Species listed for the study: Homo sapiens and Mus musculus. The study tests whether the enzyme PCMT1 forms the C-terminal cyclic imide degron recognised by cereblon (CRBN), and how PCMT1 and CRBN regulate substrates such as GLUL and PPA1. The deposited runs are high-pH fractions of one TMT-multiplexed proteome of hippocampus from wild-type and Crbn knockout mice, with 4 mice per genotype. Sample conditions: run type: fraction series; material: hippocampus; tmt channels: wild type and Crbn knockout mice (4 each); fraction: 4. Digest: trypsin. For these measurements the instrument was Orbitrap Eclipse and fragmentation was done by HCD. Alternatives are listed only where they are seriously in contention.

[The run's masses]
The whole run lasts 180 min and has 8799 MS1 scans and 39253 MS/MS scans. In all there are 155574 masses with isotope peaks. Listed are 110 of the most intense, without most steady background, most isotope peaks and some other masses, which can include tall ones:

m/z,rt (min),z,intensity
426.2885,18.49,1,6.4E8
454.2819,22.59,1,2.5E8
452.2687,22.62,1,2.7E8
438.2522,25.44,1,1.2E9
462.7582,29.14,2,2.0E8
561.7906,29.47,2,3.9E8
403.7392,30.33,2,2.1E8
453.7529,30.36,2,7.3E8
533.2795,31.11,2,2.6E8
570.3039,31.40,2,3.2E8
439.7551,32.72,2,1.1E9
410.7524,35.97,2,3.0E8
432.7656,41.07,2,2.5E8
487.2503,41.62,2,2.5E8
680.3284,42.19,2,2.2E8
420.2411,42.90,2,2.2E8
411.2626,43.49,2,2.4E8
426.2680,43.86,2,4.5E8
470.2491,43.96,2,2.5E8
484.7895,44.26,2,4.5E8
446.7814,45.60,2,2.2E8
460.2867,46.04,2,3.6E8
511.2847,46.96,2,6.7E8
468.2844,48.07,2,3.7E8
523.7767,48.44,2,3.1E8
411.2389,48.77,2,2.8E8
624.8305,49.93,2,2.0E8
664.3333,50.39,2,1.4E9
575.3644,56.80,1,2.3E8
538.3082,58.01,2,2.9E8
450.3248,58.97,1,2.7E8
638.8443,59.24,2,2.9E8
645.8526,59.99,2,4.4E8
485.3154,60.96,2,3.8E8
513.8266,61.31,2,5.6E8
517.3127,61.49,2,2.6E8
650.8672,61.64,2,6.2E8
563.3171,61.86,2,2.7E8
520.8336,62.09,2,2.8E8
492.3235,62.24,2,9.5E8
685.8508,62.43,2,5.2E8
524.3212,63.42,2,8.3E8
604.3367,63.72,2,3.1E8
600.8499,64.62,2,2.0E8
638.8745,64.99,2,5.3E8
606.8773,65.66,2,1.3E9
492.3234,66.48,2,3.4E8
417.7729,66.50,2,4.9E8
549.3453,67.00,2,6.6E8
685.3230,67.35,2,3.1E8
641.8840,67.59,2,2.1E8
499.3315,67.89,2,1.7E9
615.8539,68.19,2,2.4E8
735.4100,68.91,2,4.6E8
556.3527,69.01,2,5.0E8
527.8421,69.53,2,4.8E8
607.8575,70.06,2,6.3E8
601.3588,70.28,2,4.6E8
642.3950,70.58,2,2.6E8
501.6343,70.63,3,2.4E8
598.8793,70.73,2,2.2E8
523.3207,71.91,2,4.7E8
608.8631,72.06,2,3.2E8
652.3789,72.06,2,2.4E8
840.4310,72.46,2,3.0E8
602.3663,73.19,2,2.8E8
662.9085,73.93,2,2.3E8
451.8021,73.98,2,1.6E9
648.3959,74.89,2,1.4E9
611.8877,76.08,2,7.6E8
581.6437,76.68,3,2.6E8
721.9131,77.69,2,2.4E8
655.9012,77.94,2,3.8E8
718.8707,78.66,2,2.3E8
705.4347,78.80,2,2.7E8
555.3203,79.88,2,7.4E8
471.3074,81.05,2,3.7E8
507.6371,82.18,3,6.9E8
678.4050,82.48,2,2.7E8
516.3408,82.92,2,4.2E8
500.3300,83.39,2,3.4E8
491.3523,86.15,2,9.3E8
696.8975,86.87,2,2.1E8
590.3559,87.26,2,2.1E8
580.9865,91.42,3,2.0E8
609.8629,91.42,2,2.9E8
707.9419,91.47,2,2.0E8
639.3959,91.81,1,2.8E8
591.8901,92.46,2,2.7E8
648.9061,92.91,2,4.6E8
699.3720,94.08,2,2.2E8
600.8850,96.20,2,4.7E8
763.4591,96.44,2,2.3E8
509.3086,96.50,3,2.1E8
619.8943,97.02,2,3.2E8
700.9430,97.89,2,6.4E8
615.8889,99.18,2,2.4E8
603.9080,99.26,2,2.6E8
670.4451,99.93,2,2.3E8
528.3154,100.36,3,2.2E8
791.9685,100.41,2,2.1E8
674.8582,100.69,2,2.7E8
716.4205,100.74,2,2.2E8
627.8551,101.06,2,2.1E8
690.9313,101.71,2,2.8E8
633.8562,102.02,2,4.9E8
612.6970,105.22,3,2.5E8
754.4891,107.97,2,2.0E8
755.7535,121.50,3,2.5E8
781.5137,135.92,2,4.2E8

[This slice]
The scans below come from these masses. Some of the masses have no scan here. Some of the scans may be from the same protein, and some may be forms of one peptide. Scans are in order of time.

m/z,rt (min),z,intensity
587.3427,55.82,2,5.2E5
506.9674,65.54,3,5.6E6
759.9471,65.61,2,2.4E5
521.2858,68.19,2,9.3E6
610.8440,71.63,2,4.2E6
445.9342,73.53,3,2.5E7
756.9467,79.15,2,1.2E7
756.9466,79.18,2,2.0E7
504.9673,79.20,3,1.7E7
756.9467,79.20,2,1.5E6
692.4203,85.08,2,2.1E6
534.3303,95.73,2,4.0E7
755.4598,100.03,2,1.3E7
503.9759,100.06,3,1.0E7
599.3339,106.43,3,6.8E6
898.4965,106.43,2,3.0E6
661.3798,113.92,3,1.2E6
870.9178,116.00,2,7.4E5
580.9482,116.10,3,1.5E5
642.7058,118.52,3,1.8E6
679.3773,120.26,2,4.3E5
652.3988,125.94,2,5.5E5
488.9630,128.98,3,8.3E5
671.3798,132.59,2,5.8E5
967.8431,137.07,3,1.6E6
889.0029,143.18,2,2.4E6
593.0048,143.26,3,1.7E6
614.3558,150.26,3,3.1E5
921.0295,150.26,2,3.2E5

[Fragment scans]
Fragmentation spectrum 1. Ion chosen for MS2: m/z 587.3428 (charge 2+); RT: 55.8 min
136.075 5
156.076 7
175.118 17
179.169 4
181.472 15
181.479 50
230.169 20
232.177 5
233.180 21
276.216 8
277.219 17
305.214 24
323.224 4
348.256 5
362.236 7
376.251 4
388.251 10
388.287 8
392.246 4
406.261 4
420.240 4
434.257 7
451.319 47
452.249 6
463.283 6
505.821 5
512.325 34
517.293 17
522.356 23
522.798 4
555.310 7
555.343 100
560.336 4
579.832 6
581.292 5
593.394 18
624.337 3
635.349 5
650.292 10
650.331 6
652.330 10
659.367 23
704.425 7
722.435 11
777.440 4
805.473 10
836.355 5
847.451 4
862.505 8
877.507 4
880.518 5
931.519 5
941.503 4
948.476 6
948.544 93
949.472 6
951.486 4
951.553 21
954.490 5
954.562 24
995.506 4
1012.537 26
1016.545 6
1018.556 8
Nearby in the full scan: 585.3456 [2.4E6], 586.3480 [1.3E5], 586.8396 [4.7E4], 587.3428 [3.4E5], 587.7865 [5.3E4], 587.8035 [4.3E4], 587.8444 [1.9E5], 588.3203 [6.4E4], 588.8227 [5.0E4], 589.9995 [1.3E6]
Interpretation: (ac)-LPAQEAAK(tmtpro) (90%)
Source protein: LHFPL tetraspan subfamily member 5 protein (Lhfpl5, Q4KL25) (or a close relative)
Marked peaks:
- whole tag, 305.21
- y(1), 451.32
- b(4), 452.25
- y(2), 522.36
- b(5), 581.29
- y(3), 593.39
- a(6), 624.34
- b(6), 652.33
- y(4)-H2O, 704.43
- y(4), 722.44

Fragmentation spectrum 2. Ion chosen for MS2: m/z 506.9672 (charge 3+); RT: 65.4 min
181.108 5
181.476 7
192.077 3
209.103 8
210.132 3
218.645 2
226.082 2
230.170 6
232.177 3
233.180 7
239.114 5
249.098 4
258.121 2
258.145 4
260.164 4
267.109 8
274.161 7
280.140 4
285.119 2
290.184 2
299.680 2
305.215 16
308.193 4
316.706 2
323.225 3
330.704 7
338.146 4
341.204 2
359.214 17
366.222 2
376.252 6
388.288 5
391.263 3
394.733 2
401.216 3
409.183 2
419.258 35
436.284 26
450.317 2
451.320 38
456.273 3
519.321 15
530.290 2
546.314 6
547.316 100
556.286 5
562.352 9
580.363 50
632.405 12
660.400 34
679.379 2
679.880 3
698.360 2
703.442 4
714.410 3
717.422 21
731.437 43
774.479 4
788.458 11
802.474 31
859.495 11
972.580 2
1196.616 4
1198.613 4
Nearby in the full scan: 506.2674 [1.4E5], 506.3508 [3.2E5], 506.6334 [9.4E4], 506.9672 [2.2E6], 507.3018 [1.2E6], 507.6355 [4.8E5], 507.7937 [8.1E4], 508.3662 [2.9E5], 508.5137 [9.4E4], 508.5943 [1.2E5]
Interpretation: (tmtpro)-NQIAAHEK(tmtpro) (99%)
Source protein: Transport and Golgi organization protein 1 homolog (Mia3, Q8BI84)
Marked peaks:
- AH-CO internal, 181.11
- AH internal, 209.10
- HE-CO internal, 239.11
- HE-H2O internal, 249.10
- HE internal, 267.11
- AAH internal, 280.14
- whole tag, 305.22
- AHE internal, 338.15
- y(3)++, 359.21
- a(1), 391.26
- y(4)++, 394.73
- AAHE internal, 409.18
- b(1), 419.26
- y(1), 451.32
- a(2), 519.32
- b(2)-NH3, 530.29
- b(2), 547.32
- y(2)-H2O, 562.35
- y(2), 580.36
- a(3), 632.41
- b(3), 660.40
- a(4), 703.44
- b(4)-NH3, 714.41
- y(3), 717.42
- b(4), 731.44
- a(5), 774.48
- y(4), 788.46
- b(5), 802.47
- y(5), 859.50
- y(6), 972.58

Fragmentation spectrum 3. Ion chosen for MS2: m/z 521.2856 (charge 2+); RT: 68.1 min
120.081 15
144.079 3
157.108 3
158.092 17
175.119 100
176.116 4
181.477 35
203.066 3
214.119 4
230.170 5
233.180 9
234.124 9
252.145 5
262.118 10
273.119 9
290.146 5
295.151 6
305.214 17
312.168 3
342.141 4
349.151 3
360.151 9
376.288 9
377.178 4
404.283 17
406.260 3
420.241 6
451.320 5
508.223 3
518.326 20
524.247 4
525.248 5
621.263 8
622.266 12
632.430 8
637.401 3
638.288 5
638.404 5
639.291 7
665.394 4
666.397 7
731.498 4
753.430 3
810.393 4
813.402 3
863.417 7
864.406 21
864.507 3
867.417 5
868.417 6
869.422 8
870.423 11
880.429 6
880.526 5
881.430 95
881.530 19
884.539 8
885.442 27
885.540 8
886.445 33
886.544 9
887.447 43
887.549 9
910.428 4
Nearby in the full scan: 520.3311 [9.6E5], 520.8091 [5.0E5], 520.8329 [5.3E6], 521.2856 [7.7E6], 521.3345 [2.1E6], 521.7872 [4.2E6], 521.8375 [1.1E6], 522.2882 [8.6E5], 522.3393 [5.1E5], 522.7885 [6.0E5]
Interpretation: (tmtpro)-VGGYADR (85%); anything else (15%)
Source protein: Uncharacterized protein (9330121J05Rik, Q8CC48)
Marked peaks:
- y(1)-H2O, 157.11
- y(1)-NH3, 158.09
- y(1), 175.12
- y(2)-NH3, 273.12
- y(2), 290.15
- whole tag, 305.21
- GGYA internal, 349.15
- a(1), 376.29
- b(1), 404.28
- b(3), 518.33
- y(4), 524.25
- y(6)-NH3, 621.26
- y(6), 638.29

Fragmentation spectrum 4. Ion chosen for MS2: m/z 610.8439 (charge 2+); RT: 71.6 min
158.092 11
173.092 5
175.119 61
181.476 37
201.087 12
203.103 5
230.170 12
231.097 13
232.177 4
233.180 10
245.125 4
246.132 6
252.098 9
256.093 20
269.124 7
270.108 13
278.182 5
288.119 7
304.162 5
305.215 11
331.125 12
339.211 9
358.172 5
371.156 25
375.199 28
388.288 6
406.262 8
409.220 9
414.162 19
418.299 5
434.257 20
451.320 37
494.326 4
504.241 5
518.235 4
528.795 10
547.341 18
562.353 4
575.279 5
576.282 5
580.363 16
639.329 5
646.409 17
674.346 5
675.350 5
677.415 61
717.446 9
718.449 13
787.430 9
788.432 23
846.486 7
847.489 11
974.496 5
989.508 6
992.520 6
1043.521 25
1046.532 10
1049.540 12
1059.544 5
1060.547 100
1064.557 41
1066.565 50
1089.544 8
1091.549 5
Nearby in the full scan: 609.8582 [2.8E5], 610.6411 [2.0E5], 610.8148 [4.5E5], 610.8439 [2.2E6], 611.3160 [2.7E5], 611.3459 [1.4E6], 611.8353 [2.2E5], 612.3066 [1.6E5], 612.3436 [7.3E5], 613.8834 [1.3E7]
Interpretation: (tmtpro)-EIVAEAER (99%)
Source protein: Eukaryotic translation initiation factor 5 (Eif5, P59325)
Marked peaks:
- y(1)-NH3, 158.09
- y(1), 175.12
- y(2), 304.16
- whole tag, 305.22
- y(3)-NH3, 358.17
- y(3), 375.20
- a(1), 406.26
- b(1), 434.26
- y(4), 504.24
- b(2), 547.34
- y(5), 575.28
- b(3), 646.41
- y(6), 674.35
- b(4), 717.45
- y(7), 787.43
- b(5), 846.49

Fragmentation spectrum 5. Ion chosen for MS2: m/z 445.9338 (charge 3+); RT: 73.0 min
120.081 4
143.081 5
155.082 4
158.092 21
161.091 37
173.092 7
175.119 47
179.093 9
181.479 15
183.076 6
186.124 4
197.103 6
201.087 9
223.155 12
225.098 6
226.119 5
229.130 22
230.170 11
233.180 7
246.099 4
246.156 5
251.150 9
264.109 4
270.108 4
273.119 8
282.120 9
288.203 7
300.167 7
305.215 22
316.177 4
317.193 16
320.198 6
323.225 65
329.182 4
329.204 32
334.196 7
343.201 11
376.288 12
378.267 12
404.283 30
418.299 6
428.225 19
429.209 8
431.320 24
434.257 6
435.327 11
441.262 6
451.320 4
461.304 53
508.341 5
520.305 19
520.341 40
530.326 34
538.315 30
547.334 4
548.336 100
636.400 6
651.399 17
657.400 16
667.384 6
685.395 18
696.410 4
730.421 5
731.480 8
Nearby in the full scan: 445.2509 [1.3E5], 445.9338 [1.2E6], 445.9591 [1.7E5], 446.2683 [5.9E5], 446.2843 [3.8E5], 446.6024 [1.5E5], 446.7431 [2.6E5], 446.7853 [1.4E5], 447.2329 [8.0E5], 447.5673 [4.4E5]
Interpretation: (tmtpro)-AATHAEK(tmtpro) (55%); anything else (45%)
Source protein: Small subunit processome component 20 homolog (UTP20, O75691, Homo sapiens), if the peptide is right
Marked peaks:
- whole tag, 305.22
- b(4)-H2O++, 334.20
- b(4)++, 343.20
- y(1), 451.32
- a(3), 520.34
- b(3)-H2O, 530.33
- b(3), 548.34
- y(3), 651.40
- a(4), 657.40
- b(4)-H2O, 667.38
- b(4), 685.40

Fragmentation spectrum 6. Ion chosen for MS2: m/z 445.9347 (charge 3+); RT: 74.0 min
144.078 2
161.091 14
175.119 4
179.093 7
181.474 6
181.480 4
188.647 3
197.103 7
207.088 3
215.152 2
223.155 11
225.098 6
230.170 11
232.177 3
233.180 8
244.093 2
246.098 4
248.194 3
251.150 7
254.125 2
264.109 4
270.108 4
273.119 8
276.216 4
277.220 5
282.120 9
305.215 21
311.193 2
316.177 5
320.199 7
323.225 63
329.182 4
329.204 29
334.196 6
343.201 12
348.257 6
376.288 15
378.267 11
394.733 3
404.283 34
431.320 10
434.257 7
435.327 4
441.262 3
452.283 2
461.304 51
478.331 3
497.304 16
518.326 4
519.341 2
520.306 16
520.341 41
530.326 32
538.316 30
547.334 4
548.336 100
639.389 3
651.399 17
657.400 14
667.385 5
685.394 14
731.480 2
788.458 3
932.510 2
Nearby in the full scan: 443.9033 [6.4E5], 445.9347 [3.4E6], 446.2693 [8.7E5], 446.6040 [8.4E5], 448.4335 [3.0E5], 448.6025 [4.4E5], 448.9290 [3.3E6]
Interpretation: (tmtpro)-AATHAEK(tmtpro) (50%); anything else (50%)
Source protein: Small subunit processome component 20 homolog (UTP20, O75691, Homo sapiens), if the peptide is right
Marked peaks:
- whole tag, 305.22
- b(4)-H2O++, 334.20
- b(4)++, 343.20
- a(1), 348.26
- y(4)++, 394.73
- a(3), 520.34
- b(3)-H2O, 530.33
- b(3), 548.34
- y(3), 651.40
- a(4), 657.40
- b(4)-H2O, 667.39
- b(4), 685.39
- y(4), 788.46

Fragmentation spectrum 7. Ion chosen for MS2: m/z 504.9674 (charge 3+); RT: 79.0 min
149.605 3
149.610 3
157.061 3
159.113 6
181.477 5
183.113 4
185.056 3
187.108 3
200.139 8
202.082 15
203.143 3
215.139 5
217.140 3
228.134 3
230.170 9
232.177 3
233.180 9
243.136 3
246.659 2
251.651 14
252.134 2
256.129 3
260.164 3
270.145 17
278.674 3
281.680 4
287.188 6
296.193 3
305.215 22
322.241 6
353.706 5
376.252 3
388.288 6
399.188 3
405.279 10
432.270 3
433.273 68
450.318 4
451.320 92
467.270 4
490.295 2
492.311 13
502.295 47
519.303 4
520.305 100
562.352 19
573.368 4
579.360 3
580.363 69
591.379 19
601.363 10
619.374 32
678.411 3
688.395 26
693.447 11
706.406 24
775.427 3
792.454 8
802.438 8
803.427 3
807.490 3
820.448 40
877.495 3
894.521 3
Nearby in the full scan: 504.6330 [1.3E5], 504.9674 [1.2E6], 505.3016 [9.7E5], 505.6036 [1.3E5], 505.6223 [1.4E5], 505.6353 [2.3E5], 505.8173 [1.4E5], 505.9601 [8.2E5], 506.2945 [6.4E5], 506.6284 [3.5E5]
Interpretation: (tmtpro)-QSVSNLEK(tmtpro) (99%)
Source protein: Myosin-9 (Myh9, Q8VDD5)
Marked peaks:
- SV-CO internal, 159.11
- SV internal, 187.11
- NL-CO internal, 200.14
- SN internal, 202.08
- LE-CO internal, 215.14
- NL internal, 228.13
- LE internal, 243.14
- y(2)-H2O++, 281.68
- whole tag, 305.22
- a(1), 405.28
- b(1), 433.27
- y(1), 451.32
- a(2), 492.31
- b(2)-H2O, 502.30
- b(2), 520.31
- y(2)-H2O, 562.35
- y(2), 580.36
- a(3), 591.38
- b(3)-H2O, 601.36
- b(3), 619.37
- a(4), 678.41
- b(4)-H2O, 688.40
- y(3), 693.45
- b(4), 706.41
- a(5), 792.45
- b(5)-H2O, 802.44
- b(5)-NH3, 803.43
- y(4), 807.49
- b(5), 820.45
- y(5)-NH3, 877.50
- y(5), 894.52

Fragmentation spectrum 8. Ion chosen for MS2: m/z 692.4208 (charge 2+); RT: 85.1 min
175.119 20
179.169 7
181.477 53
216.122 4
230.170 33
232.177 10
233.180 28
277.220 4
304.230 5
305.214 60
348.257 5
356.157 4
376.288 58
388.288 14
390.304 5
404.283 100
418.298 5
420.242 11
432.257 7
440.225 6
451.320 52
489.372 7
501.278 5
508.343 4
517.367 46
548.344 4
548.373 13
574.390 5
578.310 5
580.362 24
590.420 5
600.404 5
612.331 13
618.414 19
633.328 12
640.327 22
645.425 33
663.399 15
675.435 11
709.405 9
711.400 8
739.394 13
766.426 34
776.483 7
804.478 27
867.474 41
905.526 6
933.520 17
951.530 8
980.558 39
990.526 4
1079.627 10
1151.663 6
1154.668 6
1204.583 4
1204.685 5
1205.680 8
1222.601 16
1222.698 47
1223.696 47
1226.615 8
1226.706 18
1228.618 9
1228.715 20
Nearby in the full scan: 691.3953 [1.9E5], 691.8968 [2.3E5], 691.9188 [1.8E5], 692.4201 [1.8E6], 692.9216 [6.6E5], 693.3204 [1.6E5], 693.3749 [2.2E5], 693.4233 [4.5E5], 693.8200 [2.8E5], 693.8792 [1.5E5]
Interpretation: (tmtpro)-VITGEEK(tmtpro) (75%); (tmtpro)-VLTGEEK(tmtpro) (20%)
Source protein: Transport and Golgi organization protein 1 homolog (Mia3, Q8BI84) (or a close relative)
Marked peaks (first sequence):
- whole tag, 305.21
- a(1), 376.29
- b(1), 404.28
- y(1), 451.32
- a(2), 489.37
- b(2), 517.37
- y(2), 580.36
- a(3), 590.42
- b(3)-H2O, 600.40
- b(3), 618.41
- b(4), 675.44
- y(3), 709.41
- y(4), 766.43
- a(5), 776.48
- b(5), 804.48
- y(5), 867.47
- a(6), 905.53
- b(6), 933.52
- y(6), 980.56

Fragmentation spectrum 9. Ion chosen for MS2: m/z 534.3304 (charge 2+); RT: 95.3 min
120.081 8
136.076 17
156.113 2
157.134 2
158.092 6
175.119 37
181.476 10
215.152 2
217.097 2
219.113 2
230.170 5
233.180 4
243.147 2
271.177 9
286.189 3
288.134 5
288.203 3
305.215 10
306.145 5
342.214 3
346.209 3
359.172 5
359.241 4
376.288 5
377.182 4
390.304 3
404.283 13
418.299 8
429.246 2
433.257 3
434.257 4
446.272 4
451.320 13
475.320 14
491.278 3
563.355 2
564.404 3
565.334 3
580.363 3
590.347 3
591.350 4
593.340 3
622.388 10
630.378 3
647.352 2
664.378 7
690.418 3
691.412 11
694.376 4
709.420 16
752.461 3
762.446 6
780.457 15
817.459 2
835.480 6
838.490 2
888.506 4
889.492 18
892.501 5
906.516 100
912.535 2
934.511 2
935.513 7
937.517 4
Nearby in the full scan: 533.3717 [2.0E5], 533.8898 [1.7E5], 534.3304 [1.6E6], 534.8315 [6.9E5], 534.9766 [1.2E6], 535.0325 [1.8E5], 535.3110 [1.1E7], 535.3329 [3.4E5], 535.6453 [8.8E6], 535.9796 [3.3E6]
Interpretation: (tmtpro)-VAFSAIR (90%); (tmtpro)-VAFSALR (5%)
Source protein: Cerebellin-1 (Cbln1, Q9R171) (or a close relative)
Marked peaks (first sequence):
- imm. F, 120.08
- y(1)-NH3, 158.09
- y(1), 175.12
- y(2)-NH3, 271.18
- AFS-H2O internal, 288.13
- y(2), 288.20
- whole tag, 305.22
- AFS internal, 306.15
- y(3)-NH3, 342.21
- y(3), 359.24
- a(1), 376.29
- AFSA internal, 377.18
- b(1), 404.28
- y(4)-NH3, 429.25
- y(4), 446.27
- b(2), 475.32
- y(5), 593.34
- b(3), 622.39
- y(6)-NH3, 647.35
- y(6), 664.38
- b(4)-H2O, 691.41
- b(4), 709.42
- a(5), 752.46
- b(5)-H2O, 762.45
- b(5), 780.46

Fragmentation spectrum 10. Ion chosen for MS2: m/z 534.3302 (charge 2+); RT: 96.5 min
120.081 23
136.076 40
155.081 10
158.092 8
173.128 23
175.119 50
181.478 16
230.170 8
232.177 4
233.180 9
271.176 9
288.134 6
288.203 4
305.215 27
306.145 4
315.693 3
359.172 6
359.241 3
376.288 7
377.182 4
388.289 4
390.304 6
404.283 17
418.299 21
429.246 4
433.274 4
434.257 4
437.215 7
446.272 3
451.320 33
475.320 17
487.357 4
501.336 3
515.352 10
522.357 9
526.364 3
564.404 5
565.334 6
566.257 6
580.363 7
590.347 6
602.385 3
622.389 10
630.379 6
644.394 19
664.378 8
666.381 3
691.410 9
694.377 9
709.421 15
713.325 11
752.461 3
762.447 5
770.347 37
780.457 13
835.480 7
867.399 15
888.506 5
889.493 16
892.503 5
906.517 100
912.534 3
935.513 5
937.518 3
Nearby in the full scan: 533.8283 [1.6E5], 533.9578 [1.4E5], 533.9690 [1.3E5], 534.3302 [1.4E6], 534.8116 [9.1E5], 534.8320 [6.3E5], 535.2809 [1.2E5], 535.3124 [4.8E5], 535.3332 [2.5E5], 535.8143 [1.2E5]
Same precursor as scan 9. The peaks in common include that scan's b(3), b(4), b(5), y(1), y(2), y(3), y(4) and y(6).
Interpretation: (tmtpro)-VAFSAIR (90%); (tmtpro)-VAFSALR (5%)
Source protein: Cerebellin-1 (Cbln1, Q9R171) (or a close relative)
Marked peaks (first sequence):
- imm. F, 120.08
- y(1)-NH3, 158.09
- y(1), 175.12
- y(2)-NH3, 271.18
- AFS-H2O internal, 288.13
- y(2), 288.20
- whole tag, 305.22
- AFS internal, 306.15
- y(3), 359.24
- a(1), 376.29
- AFSA internal, 377.18
- b(1), 404.28
- y(4)-NH3, 429.25
- y(4), 446.27
- b(2), 475.32
- b(3), 622.39
- y(6), 664.38
- b(4)-H2O, 691.41
- b(4), 709.42
- a(5), 752.46
- b(5)-H2O, 762.45
- b(5), 780.46

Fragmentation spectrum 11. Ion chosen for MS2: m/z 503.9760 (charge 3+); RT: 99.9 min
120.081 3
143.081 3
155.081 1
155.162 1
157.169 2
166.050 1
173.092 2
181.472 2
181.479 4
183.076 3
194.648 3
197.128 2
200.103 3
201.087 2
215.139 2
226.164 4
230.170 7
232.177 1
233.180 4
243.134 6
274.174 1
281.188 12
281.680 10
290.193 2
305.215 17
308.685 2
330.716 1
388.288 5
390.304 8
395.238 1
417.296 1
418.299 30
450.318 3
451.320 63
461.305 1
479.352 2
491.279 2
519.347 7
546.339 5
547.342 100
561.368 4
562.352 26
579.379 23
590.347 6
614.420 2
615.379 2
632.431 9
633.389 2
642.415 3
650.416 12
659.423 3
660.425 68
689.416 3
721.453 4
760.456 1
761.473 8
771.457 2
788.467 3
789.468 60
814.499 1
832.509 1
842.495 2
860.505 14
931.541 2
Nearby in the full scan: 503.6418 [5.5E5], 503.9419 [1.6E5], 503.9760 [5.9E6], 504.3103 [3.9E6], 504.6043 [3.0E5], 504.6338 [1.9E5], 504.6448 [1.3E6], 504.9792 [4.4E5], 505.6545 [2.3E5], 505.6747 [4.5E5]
Interpretation: (tmtpro)-LELEAAQK(tmtpro) (99%)
Source protein: Importin subunit beta-1 (Kpnb1, P70168)
Marked peaks:
- AA internal, 143.08
- EA-CO internal, 173.09
- EA-H2O internal, 183.08
- AQ internal, 200.10
- EA internal, 201.09
- EL-CO internal, 215.14
- y(1)++, 226.16
- EL internal, 243.13
- y(2)-NH3++, 281.68
- y(2)++, 290.19
- whole tag, 305.22
- a(1), 390.30
- b(1), 418.30
- y(1), 451.32
- a(2), 519.35
- b(2), 547.34
- y(2)-H2O, 561.37
- y(2)-NH3, 562.35
- y(2), 579.38
- a(3), 632.43
- y(3)-NH3, 633.39
- b(3)-H2O, 642.42
- y(3), 650.42
- b(3), 660.43
- y(4), 721.45
- a(4), 761.47
- b(4)-H2O, 771.46
- b(4), 789.47
- a(5), 832.51
- b(5)-H2O, 842.50
- b(5), 860.51
- b(6), 931.54

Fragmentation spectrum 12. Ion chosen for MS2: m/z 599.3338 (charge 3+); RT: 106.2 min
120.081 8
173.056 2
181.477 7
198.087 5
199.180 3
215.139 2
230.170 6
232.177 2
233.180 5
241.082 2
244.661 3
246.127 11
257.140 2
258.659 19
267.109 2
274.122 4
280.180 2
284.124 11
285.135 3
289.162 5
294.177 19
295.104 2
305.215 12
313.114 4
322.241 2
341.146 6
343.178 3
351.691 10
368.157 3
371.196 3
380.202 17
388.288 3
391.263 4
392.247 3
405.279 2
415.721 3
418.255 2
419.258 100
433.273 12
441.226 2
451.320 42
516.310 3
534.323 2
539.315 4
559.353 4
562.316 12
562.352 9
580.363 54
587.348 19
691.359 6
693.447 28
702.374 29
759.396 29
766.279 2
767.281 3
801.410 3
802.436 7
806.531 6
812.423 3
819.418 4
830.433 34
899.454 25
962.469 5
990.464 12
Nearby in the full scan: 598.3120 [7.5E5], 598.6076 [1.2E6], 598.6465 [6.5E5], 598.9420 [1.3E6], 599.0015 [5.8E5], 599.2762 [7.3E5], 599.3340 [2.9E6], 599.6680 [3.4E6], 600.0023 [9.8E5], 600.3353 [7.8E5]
Interpretation: (tmtpro)-NPADGAC(cam)LLEK(tmtpro) (99%)
Source protein: Ester hydrolase C11orf54 homolog (Q91V76)
Marked peaks:
- DG internal, 173.06
- C(cam)L-CO internal, 246.13
- C(cam)L internal, 274.12
- PAD internal, 284.12
- whole tag, 305.22
- PADG internal, 341.15
- a(1), 391.26
- b(1), 419.26
- y(1), 451.32
- b(2), 516.31
- a(3), 559.35
- y(2)-H2O, 562.35
- y(2), 580.36
- b(3), 587.35
- y(3), 693.45
- b(4), 702.37
- b(5), 759.40
- a(6), 802.44
- y(4), 806.53
- b(6)-H2O, 812.42
- b(6), 830.43
- a(7), 962.47
- b(7), 990.46

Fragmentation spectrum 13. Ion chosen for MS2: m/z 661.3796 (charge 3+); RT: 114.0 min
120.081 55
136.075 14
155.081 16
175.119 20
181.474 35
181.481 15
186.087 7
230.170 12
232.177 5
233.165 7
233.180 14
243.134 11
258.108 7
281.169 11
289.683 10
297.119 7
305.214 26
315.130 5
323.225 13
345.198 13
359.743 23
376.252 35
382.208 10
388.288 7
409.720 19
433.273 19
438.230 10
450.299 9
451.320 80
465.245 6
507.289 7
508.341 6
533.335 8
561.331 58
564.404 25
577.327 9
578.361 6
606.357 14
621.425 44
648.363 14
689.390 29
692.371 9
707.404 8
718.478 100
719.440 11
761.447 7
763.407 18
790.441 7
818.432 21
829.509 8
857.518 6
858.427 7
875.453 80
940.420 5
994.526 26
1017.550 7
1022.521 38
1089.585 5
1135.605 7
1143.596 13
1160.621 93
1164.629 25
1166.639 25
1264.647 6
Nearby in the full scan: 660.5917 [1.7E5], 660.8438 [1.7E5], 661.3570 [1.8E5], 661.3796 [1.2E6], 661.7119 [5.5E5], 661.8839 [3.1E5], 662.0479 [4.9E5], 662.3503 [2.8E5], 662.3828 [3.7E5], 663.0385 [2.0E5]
Interpretation: (tmtpro)-AGQQEGFLEPGLK(tmtpro) (99%)
Source protein: Transport and Golgi organization protein 1 homolog (Mia3, Q8BI84)
Marked peaks:
- imm. F, 120.08
- PG internal, 155.08
- GQ internal, 186.09
- LE internal, 243.13
- QE internal, 258.11
- QEG-H2O internal, 297.12
- whole tag, 305.21
- QEG internal, 315.13
- y(4)++, 359.74
- b(1), 376.25
- b(2), 433.27
- y(1), 451.32
- a(3), 533.34
- b(3), 561.33
- y(2), 564.40
- y(3), 621.43
- b(4), 689.39
- y(4), 718.48
- a(5), 790.44
- b(5), 818.43
- y(5)-H2O, 829.51
- b(6)-NH3, 858.43
- b(6), 875.45
- a(7), 994.53
- b(7), 1022.52
- b(8), 1135.61
- b(9), 1264.65

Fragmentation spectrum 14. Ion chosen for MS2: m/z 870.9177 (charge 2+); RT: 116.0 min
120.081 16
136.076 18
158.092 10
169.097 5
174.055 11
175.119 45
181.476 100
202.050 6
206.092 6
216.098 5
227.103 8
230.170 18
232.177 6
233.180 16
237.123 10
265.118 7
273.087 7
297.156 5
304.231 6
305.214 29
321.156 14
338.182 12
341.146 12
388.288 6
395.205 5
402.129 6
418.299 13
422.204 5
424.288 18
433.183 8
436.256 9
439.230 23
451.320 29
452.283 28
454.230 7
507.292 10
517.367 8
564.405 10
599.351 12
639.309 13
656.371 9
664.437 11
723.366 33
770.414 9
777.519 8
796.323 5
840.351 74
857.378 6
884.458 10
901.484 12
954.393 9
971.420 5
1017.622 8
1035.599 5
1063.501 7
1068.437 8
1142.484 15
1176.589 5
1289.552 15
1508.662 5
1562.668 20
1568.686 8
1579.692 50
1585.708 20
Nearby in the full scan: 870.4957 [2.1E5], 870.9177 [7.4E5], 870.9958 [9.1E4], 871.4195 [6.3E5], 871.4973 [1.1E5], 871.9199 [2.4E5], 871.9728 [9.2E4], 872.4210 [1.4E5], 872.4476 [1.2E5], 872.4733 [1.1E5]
Interpretation: (tmtpro)-FFGNNW(diox)AETYR (90%)
Source protein: Aflatoxin B1 aldehyde reductase member 2 (Akr7a2, Q8CG76)
Marked peaks:
- imm. F, 120.08
- imm. Y, 136.08
- y(1)-NH3, 158.09
- y(1), 175.12
- TY-CO internal, 237.12
- TY internal, 265.12
- whole tag, 305.21
- y(2)-NH3, 321.16
- y(2), 338.18
- y(3)-NH3, 422.20
- a(1), 424.29
- FGNN internal, 433.18
- y(3), 439.23
- b(1), 452.28
- b(2), 599.35
- y(5), 639.31
- b(3), 656.37
- b(4), 770.41
- y(6)-NH3, 840.35
- y(6), 857.38
- b(5), 884.46
- y(7)-NH3, 954.39
- y(7), 971.42
- y(8)-NH3, 1068.44
- y(9), 1142.48
- y(10), 1289.55

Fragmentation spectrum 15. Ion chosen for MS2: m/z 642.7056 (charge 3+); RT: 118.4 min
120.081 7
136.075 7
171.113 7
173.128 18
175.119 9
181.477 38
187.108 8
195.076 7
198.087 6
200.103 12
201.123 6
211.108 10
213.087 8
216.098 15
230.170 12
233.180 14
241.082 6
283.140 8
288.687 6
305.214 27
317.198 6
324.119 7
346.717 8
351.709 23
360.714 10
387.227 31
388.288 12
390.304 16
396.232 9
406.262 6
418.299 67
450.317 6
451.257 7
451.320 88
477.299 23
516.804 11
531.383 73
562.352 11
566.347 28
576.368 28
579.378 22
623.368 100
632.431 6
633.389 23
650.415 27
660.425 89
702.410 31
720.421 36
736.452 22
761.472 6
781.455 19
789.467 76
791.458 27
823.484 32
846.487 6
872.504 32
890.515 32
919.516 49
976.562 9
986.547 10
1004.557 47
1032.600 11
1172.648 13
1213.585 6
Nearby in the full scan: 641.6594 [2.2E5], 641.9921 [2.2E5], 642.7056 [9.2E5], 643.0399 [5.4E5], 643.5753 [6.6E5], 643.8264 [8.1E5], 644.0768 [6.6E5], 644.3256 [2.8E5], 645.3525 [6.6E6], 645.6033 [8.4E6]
Interpretation: (tmtpro)-ILEETNVSLGDK(tmtpro) (99%)
Source protein: Transport and Golgi organization protein 1 homolog (Mia3, Q8BI84)
Marked peaks:
- LG internal, 171.11
- SL-CO internal, 173.13
- VS internal, 187.11
- TN-H2O internal, 198.09
- SL internal, 201.12
- TN internal, 216.10
- whole tag, 305.21
- a(1), 390.30
- b(1), 418.30
- y(1), 451.32
- b(2), 531.38
- y(2), 566.35
- y(3), 623.37
- a(3), 632.43
- b(3), 660.43
- y(4), 736.45
- a(4), 761.47
- b(4), 789.47
- y(5), 823.48
- b(5)-H2O, 872.50
- b(5), 890.52
- a(6), 976.56
- b(6)-H2O, 986.55
- b(6), 1004.56
- b(8)-H2O, 1172.65

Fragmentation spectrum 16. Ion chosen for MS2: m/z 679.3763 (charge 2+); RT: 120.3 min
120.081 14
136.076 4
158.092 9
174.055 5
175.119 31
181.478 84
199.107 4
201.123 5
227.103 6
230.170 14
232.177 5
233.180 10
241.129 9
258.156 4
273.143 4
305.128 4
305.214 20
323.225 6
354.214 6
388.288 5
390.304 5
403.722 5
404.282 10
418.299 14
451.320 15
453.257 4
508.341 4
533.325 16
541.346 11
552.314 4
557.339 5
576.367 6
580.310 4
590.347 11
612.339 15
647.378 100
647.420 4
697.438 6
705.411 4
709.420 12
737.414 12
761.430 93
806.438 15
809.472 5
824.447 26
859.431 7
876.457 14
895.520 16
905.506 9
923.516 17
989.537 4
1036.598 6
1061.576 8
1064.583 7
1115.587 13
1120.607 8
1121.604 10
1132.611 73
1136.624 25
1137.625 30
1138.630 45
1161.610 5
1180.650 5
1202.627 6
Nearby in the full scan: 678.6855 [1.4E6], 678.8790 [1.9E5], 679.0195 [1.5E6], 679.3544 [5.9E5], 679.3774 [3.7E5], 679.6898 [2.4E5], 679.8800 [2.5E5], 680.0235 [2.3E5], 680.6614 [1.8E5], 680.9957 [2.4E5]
Interpretation: (tmtpro)-LDGFSVLM(ox)R (99%)
Source protein: Hsp70-binding protein 1 (Hspbp1, Q99P31)
Marked peaks:
- imm. F, 120.08
- y(1)-NH3, 158.09
- y(1), 175.12
- y(2)-CH4SO, 258.16
- y(2)-NH3, 305.13
- whole tag, 305.21
- a(1), 390.30
- b(1), 418.30
- b(2), 533.33
- y(5)-CH4SO, 557.34
- b(3), 590.35
- parent-CH4SO++, 647.38
- a(4), 709.42
- b(4), 737.41
- y(7)-CH4SO, 761.43
- b(5)-H2O, 806.44
- b(5), 824.45
- y(8)-CH4SO, 876.46
- a(6), 895.52
- b(6)-H2O, 905.51
- b(6), 923.52
- b(7), 1036.60

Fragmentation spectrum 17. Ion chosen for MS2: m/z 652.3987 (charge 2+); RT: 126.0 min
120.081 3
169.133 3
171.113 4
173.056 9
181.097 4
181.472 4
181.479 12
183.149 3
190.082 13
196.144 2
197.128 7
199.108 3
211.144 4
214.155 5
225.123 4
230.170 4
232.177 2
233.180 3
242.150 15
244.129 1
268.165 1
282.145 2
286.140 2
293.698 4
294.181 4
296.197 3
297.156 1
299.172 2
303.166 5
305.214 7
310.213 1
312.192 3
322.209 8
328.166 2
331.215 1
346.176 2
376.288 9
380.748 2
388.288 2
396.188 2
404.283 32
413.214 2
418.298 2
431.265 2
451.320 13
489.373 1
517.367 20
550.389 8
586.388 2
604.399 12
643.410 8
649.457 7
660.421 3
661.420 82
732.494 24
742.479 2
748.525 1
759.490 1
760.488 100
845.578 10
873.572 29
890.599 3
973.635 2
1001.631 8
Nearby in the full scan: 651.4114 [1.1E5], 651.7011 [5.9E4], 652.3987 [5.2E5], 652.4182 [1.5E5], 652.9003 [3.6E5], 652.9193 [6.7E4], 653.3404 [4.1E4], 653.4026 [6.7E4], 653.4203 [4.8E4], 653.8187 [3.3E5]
Interpretation: (tmtpro)-VISGVLQLGN (99%)
Source protein: Myosin-9 (Myh9, Q8VDD5)
Marked peaks:
- LG internal, 171.11
- y(2)-NH3, 173.06
- y(2), 190.08
- LQ-CO internal, 214.16
- LQ internal, 242.15
- SGV internal, 244.13
- y(3)-NH3, 286.14
- QLG internal, 299.17
- y(3), 303.17
- whole tag, 305.21
- a(1), 376.29
- b(1), 404.28
- y(4)-H2O, 413.21
- a(2), 489.37
- b(2), 517.37
- b(3)-H2O, 586.39
- b(3), 604.40
- b(4)-H2O, 643.41
- b(4), 661.42
- a(5), 732.49
- b(5)-H2O, 742.48
- b(5), 760.49
- a(6), 845.58
- b(6), 873.57
- a(7), 973.64
- b(7), 1001.63

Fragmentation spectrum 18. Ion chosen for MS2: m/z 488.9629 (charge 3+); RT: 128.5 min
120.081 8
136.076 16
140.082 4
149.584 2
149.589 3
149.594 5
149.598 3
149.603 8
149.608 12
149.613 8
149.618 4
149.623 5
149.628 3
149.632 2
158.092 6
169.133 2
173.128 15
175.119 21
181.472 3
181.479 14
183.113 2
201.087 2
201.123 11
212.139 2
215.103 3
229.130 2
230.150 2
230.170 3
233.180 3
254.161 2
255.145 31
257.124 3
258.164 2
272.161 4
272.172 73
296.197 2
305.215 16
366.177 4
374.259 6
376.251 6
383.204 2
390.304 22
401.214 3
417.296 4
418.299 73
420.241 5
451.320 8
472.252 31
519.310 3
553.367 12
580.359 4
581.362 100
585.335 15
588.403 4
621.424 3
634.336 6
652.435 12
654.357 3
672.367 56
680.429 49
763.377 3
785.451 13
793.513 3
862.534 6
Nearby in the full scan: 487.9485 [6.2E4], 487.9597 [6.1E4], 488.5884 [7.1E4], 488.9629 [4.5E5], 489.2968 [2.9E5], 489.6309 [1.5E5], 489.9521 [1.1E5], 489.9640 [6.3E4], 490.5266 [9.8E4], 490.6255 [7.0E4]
Interpretation: (tmtpro)-IYVISLAEPR (99%)
Source protein: Aspartate--tRNA ligase, cytoplasmic (Dars1, Q922B2)
Marked peaks:
- imm. Y, 136.08
- y(1)-NH3, 158.09
- IS-CO internal, 173.13
- y(1), 175.12
- IS-H2O internal, 183.11
- AE internal, 201.09
- IS internal, 201.12
- y(2)-H2O, 254.16
- y(2)-NH3, 255.15
- SLA internal, 272.16
- y(2), 272.17
- whole tag, 305.22
- y(3)-H2O, 383.20
- a(1), 390.30
- y(3), 401.21
- b(1), 418.30
- y(4), 472.25
- a(2), 553.37
- b(2), 581.36
- y(5), 585.34
- a(3), 652.44
- y(6)-H2O, 654.36
- y(6), 672.37
- b(3), 680.43
- y(7), 785.45
- b(4), 793.51
- b(5)-H2O, 862.53

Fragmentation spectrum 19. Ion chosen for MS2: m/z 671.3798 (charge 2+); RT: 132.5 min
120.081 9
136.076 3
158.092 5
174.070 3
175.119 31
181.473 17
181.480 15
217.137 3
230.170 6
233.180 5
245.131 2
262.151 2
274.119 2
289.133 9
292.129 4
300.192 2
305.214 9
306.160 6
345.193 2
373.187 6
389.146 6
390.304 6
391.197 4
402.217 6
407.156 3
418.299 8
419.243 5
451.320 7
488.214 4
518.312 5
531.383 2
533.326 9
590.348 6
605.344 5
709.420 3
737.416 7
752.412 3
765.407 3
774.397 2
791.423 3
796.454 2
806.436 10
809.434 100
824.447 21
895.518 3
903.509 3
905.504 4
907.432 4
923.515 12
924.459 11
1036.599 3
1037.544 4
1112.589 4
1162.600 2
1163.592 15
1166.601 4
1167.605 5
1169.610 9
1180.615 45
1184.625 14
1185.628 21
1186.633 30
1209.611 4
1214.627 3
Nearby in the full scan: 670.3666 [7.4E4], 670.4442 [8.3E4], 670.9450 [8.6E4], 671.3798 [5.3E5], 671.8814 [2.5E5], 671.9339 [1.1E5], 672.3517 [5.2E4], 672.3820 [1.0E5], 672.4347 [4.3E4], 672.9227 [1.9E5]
Relative to scan 16, the neutral mass is about 15.99 Da lighter. Recurring here: that scan's b(1), b(2), b(3), b(4), b(5), b(6), b(7) and y(1).
Interpretation: (tmtpro)-LDGFSVLMR (99%)
Source protein: Hsp70-binding protein 1 (Hspbp1, Q99P31)
Marked peaks:
- imm. F, 120.08
- y(1)-NH3, 158.09
- y(1), 175.12
- LM-CO internal, 217.14
- LM internal, 245.13
- GFS-H2O internal, 274.12
- y(2)-NH3, 289.13
- GFS internal, 292.13
- SVL internal, 300.19
- whole tag, 305.21
- y(2), 306.16
- a(1), 390.30
- GFSV internal, 391.20
- y(3)-NH3, 402.22
- DGFS internal, 407.16
- b(1), 418.30
- y(3), 419.24
- y(4), 518.31
- b(2), 533.33
- b(3), 590.35
- y(5), 605.34
- a(4), 709.42
- b(4), 737.42
- y(6), 752.41
- y(7)-H2O, 791.42
- a(5), 796.45
- b(5)-H2O, 806.44
- y(7), 809.43
- b(5), 824.45
- a(6), 895.52
- b(6)-H2O, 905.50
- y(8)-NH3, 907.43
- b(6), 923.52
- y(8), 924.46
- b(7), 1036.60

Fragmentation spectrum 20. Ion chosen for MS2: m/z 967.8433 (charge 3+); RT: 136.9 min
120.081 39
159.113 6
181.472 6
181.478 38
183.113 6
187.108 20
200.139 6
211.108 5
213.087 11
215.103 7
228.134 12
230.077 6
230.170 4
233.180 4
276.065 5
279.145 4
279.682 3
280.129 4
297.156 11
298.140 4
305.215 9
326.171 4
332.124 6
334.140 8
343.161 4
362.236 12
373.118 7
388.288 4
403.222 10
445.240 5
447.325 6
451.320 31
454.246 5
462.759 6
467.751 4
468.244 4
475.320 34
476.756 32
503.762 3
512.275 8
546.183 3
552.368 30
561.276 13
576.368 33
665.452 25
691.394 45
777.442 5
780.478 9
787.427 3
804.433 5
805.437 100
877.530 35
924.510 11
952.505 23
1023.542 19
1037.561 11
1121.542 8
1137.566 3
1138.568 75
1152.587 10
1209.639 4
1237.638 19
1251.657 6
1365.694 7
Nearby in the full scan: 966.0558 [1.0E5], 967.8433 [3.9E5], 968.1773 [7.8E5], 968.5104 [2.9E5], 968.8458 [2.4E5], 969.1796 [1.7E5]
Interpretation: (tmtpro)-GLTDNFADVQVSVVDC(cam)PDLTK(tmtpro) (99%)
Source protein: Ester hydrolase C11orf54 homolog (Q91V76)
Marked peaks:
- imm. F, 120.08
- VS-CO internal, 159.11
- VS internal, 187.11
- VQ-CO internal, 200.14
- PD internal, 213.09
- DV internal, 215.10
- VQ internal, 228.13
- DN internal, 230.08
- DC(cam) internal, 276.07
- whole tag, 305.22
- PDL internal, 326.17
- FAD internal, 334.14
- DVQ internal, 343.16
- b(1), 362.24
- DC(cam)P internal, 373.12
- a(2), 447.33
- y(1), 451.32
- b(2), 475.32
- y(2), 552.37
- b(3), 576.37
- y(3), 665.45
- b(4), 691.39
- a(5), 777.44
- y(4), 780.48
- b(5)-H2O, 787.43
- b(5), 805.44
- y(5), 877.53
- a(6), 924.51
- b(6), 952.51
- b(7), 1023.54
- y(6), 1037.56
- b(8)-NH3, 1121.54
- b(8), 1138.57
- y(7), 1152.59
- a(9), 1209.64
- b(9), 1237.64
- y(8), 1251.66
- b(10), 1365.69

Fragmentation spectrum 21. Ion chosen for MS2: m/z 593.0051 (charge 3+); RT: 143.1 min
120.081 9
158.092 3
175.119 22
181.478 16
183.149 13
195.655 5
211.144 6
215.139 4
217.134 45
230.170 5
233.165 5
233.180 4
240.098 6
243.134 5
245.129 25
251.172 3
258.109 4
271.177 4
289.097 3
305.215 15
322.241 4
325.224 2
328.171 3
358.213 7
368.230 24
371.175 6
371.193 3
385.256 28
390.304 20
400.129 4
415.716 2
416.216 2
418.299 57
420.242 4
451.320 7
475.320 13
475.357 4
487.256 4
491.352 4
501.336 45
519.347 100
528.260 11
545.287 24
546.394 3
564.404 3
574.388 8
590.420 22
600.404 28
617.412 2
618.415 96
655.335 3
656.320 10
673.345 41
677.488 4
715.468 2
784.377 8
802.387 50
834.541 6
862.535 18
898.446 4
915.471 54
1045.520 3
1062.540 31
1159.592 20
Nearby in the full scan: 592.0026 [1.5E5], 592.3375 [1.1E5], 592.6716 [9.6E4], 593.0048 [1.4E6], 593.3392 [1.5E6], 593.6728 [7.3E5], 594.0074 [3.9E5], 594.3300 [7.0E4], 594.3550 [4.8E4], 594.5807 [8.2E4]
Interpretation: (tmtpro)-ITVPFLEQC(cam)PIR (99%)
Source protein: Prolyl endopeptidase (Prep, Q9QUR6)
Marked peaks:
- imm. F, 120.08
- y(1)-NH3, 158.09
- y(1), 175.12
- PI-CO internal, 183.15
- PI internal, 211.14
- LE-CO internal, 215.14
- PF-CO internal, 217.13
- EQ-H2O internal, 240.10
- LE internal, 243.13
- PF internal, 245.13
- EQ internal, 258.11
- y(2)-NH3, 271.18
- QC(cam) internal, 289.10
- whole tag, 305.22
- PFL internal, 358.21
- y(3)-NH3, 368.23
- C(cam)PI internal, 371.18
- LEQ internal, 371.19
- y(3), 385.26
- a(1), 390.30
- b(1), 418.30
- PFLE internal, 487.26
- a(2), 491.35
- b(2)-H2O, 501.34
- b(2), 519.35
- y(4)-NH3, 528.26
- y(4), 545.29
- a(3), 590.42
- b(3)-H2O, 600.40
- b(3), 618.42
- y(5)-NH3, 656.32
- y(5), 673.35
- b(4), 715.47
- y(6)-H2O, 784.38
- y(6), 802.39
- a(5), 834.54
- b(5), 862.54
- y(7)-NH3, 898.45
- y(7), 915.47
- y(8)-NH3, 1045.52
- y(8), 1062.54
- y(9), 1159.59

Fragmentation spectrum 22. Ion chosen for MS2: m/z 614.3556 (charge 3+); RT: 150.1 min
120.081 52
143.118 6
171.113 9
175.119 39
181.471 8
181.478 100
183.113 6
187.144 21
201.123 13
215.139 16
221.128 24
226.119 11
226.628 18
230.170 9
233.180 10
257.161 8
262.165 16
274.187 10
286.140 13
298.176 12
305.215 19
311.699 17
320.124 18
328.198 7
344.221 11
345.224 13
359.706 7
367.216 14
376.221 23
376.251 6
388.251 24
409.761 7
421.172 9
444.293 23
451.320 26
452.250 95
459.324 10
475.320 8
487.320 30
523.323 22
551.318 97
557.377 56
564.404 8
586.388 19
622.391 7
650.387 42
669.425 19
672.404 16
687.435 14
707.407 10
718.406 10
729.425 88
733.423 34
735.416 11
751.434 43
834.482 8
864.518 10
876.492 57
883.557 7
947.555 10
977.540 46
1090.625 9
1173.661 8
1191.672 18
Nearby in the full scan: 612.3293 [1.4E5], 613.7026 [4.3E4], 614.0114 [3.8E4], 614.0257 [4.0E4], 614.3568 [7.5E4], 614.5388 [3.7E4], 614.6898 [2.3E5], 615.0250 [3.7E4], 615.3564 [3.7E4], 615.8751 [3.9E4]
Interpretation: (tmtpro)-M(ox)VVTLTFGDIVAVR (99%)
Source protein: Fatty acid-binding protein, brain (Fabp7, P51880)
Marked peaks:
- imm. F, 120.08
- VA-CO internal, 143.12
- VA internal, 171.11
- y(1), 175.12
- VT-H2O internal, 183.11
- TL-CO internal, 187.14
- VT internal, 201.12
- TL internal, 215.14
- y(2)-NH3, 257.16
- y(2), 274.19
- GDI internal, 286.14
- whole tag, 305.22
- FGD internal, 320.12
- y(3)-NH3, 328.20
- y(3), 345.22
- TFGD internal, 421.17
- y(4), 444.29
- b(1), 452.25
- b(2)-CH4SO, 487.32
- a(2), 523.32
- b(2), 551.32
- y(5), 557.38
- b(3)-CH4SO, 586.39
- a(3), 622.39
- b(3), 650.39
- y(6), 672.40
- b(4)-CH4SO, 687.44
- y(7), 729.43
- b(4)-H2O, 733.42
- b(4), 751.43
- b(5), 864.52
- y(8), 876.49
- b(6)-H2O, 947.56
- y(9), 977.54
- y(10), 1090.63
- y(11)-H2O, 1173.66
- y(11), 1191.67

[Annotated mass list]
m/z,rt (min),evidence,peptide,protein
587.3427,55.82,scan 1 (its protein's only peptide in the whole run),(ac)-LPAQEAAK(tmtpro),Lhfpl5 (or a close relative) (rests on one peptide)
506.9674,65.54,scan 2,(tmtpro)-NQIAAHEK(tmtpro),Mia3
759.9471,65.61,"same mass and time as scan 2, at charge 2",(tmtpro)-NQIAAHEK(tmtpro),Mia3
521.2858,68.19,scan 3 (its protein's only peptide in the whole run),(tmtpro)-VGGYADR,Uncharacterized protein (Q8CC48) (rests on one peptide)
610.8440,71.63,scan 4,(tmtpro)-EIVAEAER,Eif5
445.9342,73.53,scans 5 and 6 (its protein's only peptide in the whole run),(tmtpro)-AATHAEK(tmtpro) (uncertain),"UTP20, if the peptide is right (rests on one peptide)"
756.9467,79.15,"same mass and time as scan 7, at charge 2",(tmtpro)-QSVSNLEK(tmtpro),Myh9
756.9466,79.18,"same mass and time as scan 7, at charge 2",(tmtpro)-QSVSNLEK(tmtpro),Myh9
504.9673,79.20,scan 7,(tmtpro)-QSVSNLEK(tmtpro),Myh9
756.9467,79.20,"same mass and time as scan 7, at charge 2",(tmtpro)-QSVSNLEK(tmtpro),Myh9
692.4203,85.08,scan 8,(tmtpro)-VITGEEK(tmtpro) (I or L uncertain),Mia3 (or a close relative)
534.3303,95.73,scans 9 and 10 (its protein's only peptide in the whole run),(tmtpro)-VAFSAIR,Cbln1 (or a close relative) (rests on one peptide)
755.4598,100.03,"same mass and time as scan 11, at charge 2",(tmtpro)-LELEAAQK(tmtpro),Kpnb1
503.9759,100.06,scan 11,(tmtpro)-LELEAAQK(tmtpro),Kpnb1
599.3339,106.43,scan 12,(tmtpro)-NPADGAC(cam)LLEK(tmtpro),Ester hydrolase C11orf54 homolog (Q91V76)
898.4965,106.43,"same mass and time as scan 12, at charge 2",(tmtpro)-NPADGAC(cam)LLEK(tmtpro),Ester hydrolase C11orf54 homolog (Q91V76)
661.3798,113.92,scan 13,(tmtpro)-AGQQEGFLEPGLK(tmtpro),Mia3
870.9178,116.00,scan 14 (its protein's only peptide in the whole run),(tmtpro)-FFGNNW(diox)AETYR,Akr7a2 (rests on one peptide)
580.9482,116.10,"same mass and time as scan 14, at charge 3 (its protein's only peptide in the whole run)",(tmtpro)-FFGNNW(diox)AETYR,Akr7a2 (rests on one peptide)
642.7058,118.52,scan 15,(tmtpro)-ILEETNVSLGDK(tmtpro),Mia3
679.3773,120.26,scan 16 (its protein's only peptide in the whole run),(tmtpro)-LDGFSVLM(ox)R,Hspbp1 (rests on one peptide)
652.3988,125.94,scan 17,(tmtpro)-VISGVLQLGN,Myh9
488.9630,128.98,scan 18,(tmtpro)-IYVISLAEPR,Dars1
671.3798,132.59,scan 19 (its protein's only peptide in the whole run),(tmtpro)-LDGFSVLMR,Hspbp1 (rests on one peptide)
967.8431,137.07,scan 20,(tmtpro)-GLTDNFADVQVSVVDC(cam)PDLTK(tmtpro),Ester hydrolase C11orf54 homolog (Q91V76)
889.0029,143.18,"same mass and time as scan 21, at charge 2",(tmtpro)-ITVPFLEQC(cam)PIR,Prep
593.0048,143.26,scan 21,(tmtpro)-ITVPFLEQC(cam)PIR,Prep
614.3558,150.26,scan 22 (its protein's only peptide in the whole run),(tmtpro)-M(ox)VVTLTFGDIVAVR,Fabp7 (rests on one peptide)
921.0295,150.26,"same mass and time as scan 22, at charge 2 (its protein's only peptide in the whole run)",(tmtpro)-M(ox)VVTLTFGDIVAVR,Fabp7 (rests on one peptide)

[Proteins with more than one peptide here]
- Scans 2, 8, 13 and 15: 4 peptides of Transport and Golgi organization protein 1 homolog (Mia3, Q8BI84). These scans cover residues 448-454, 590-602, 1298-1309 and 1616-1623 of its 1930 residues. 1 of the peptides could also come from a close relative.
- Scans 7 and 17: 2 peptides of Myosin-9 (Myh9, Q8VDD5). These scans cover residues 342-351 and 1434-1441 of its 1960 residues.
- Scans 12 and 20: 2 peptides of Ester hydrolase C11orf54 homolog (Q91V76). These scans cover residues 23-43 and 134-144 of its 315 residues.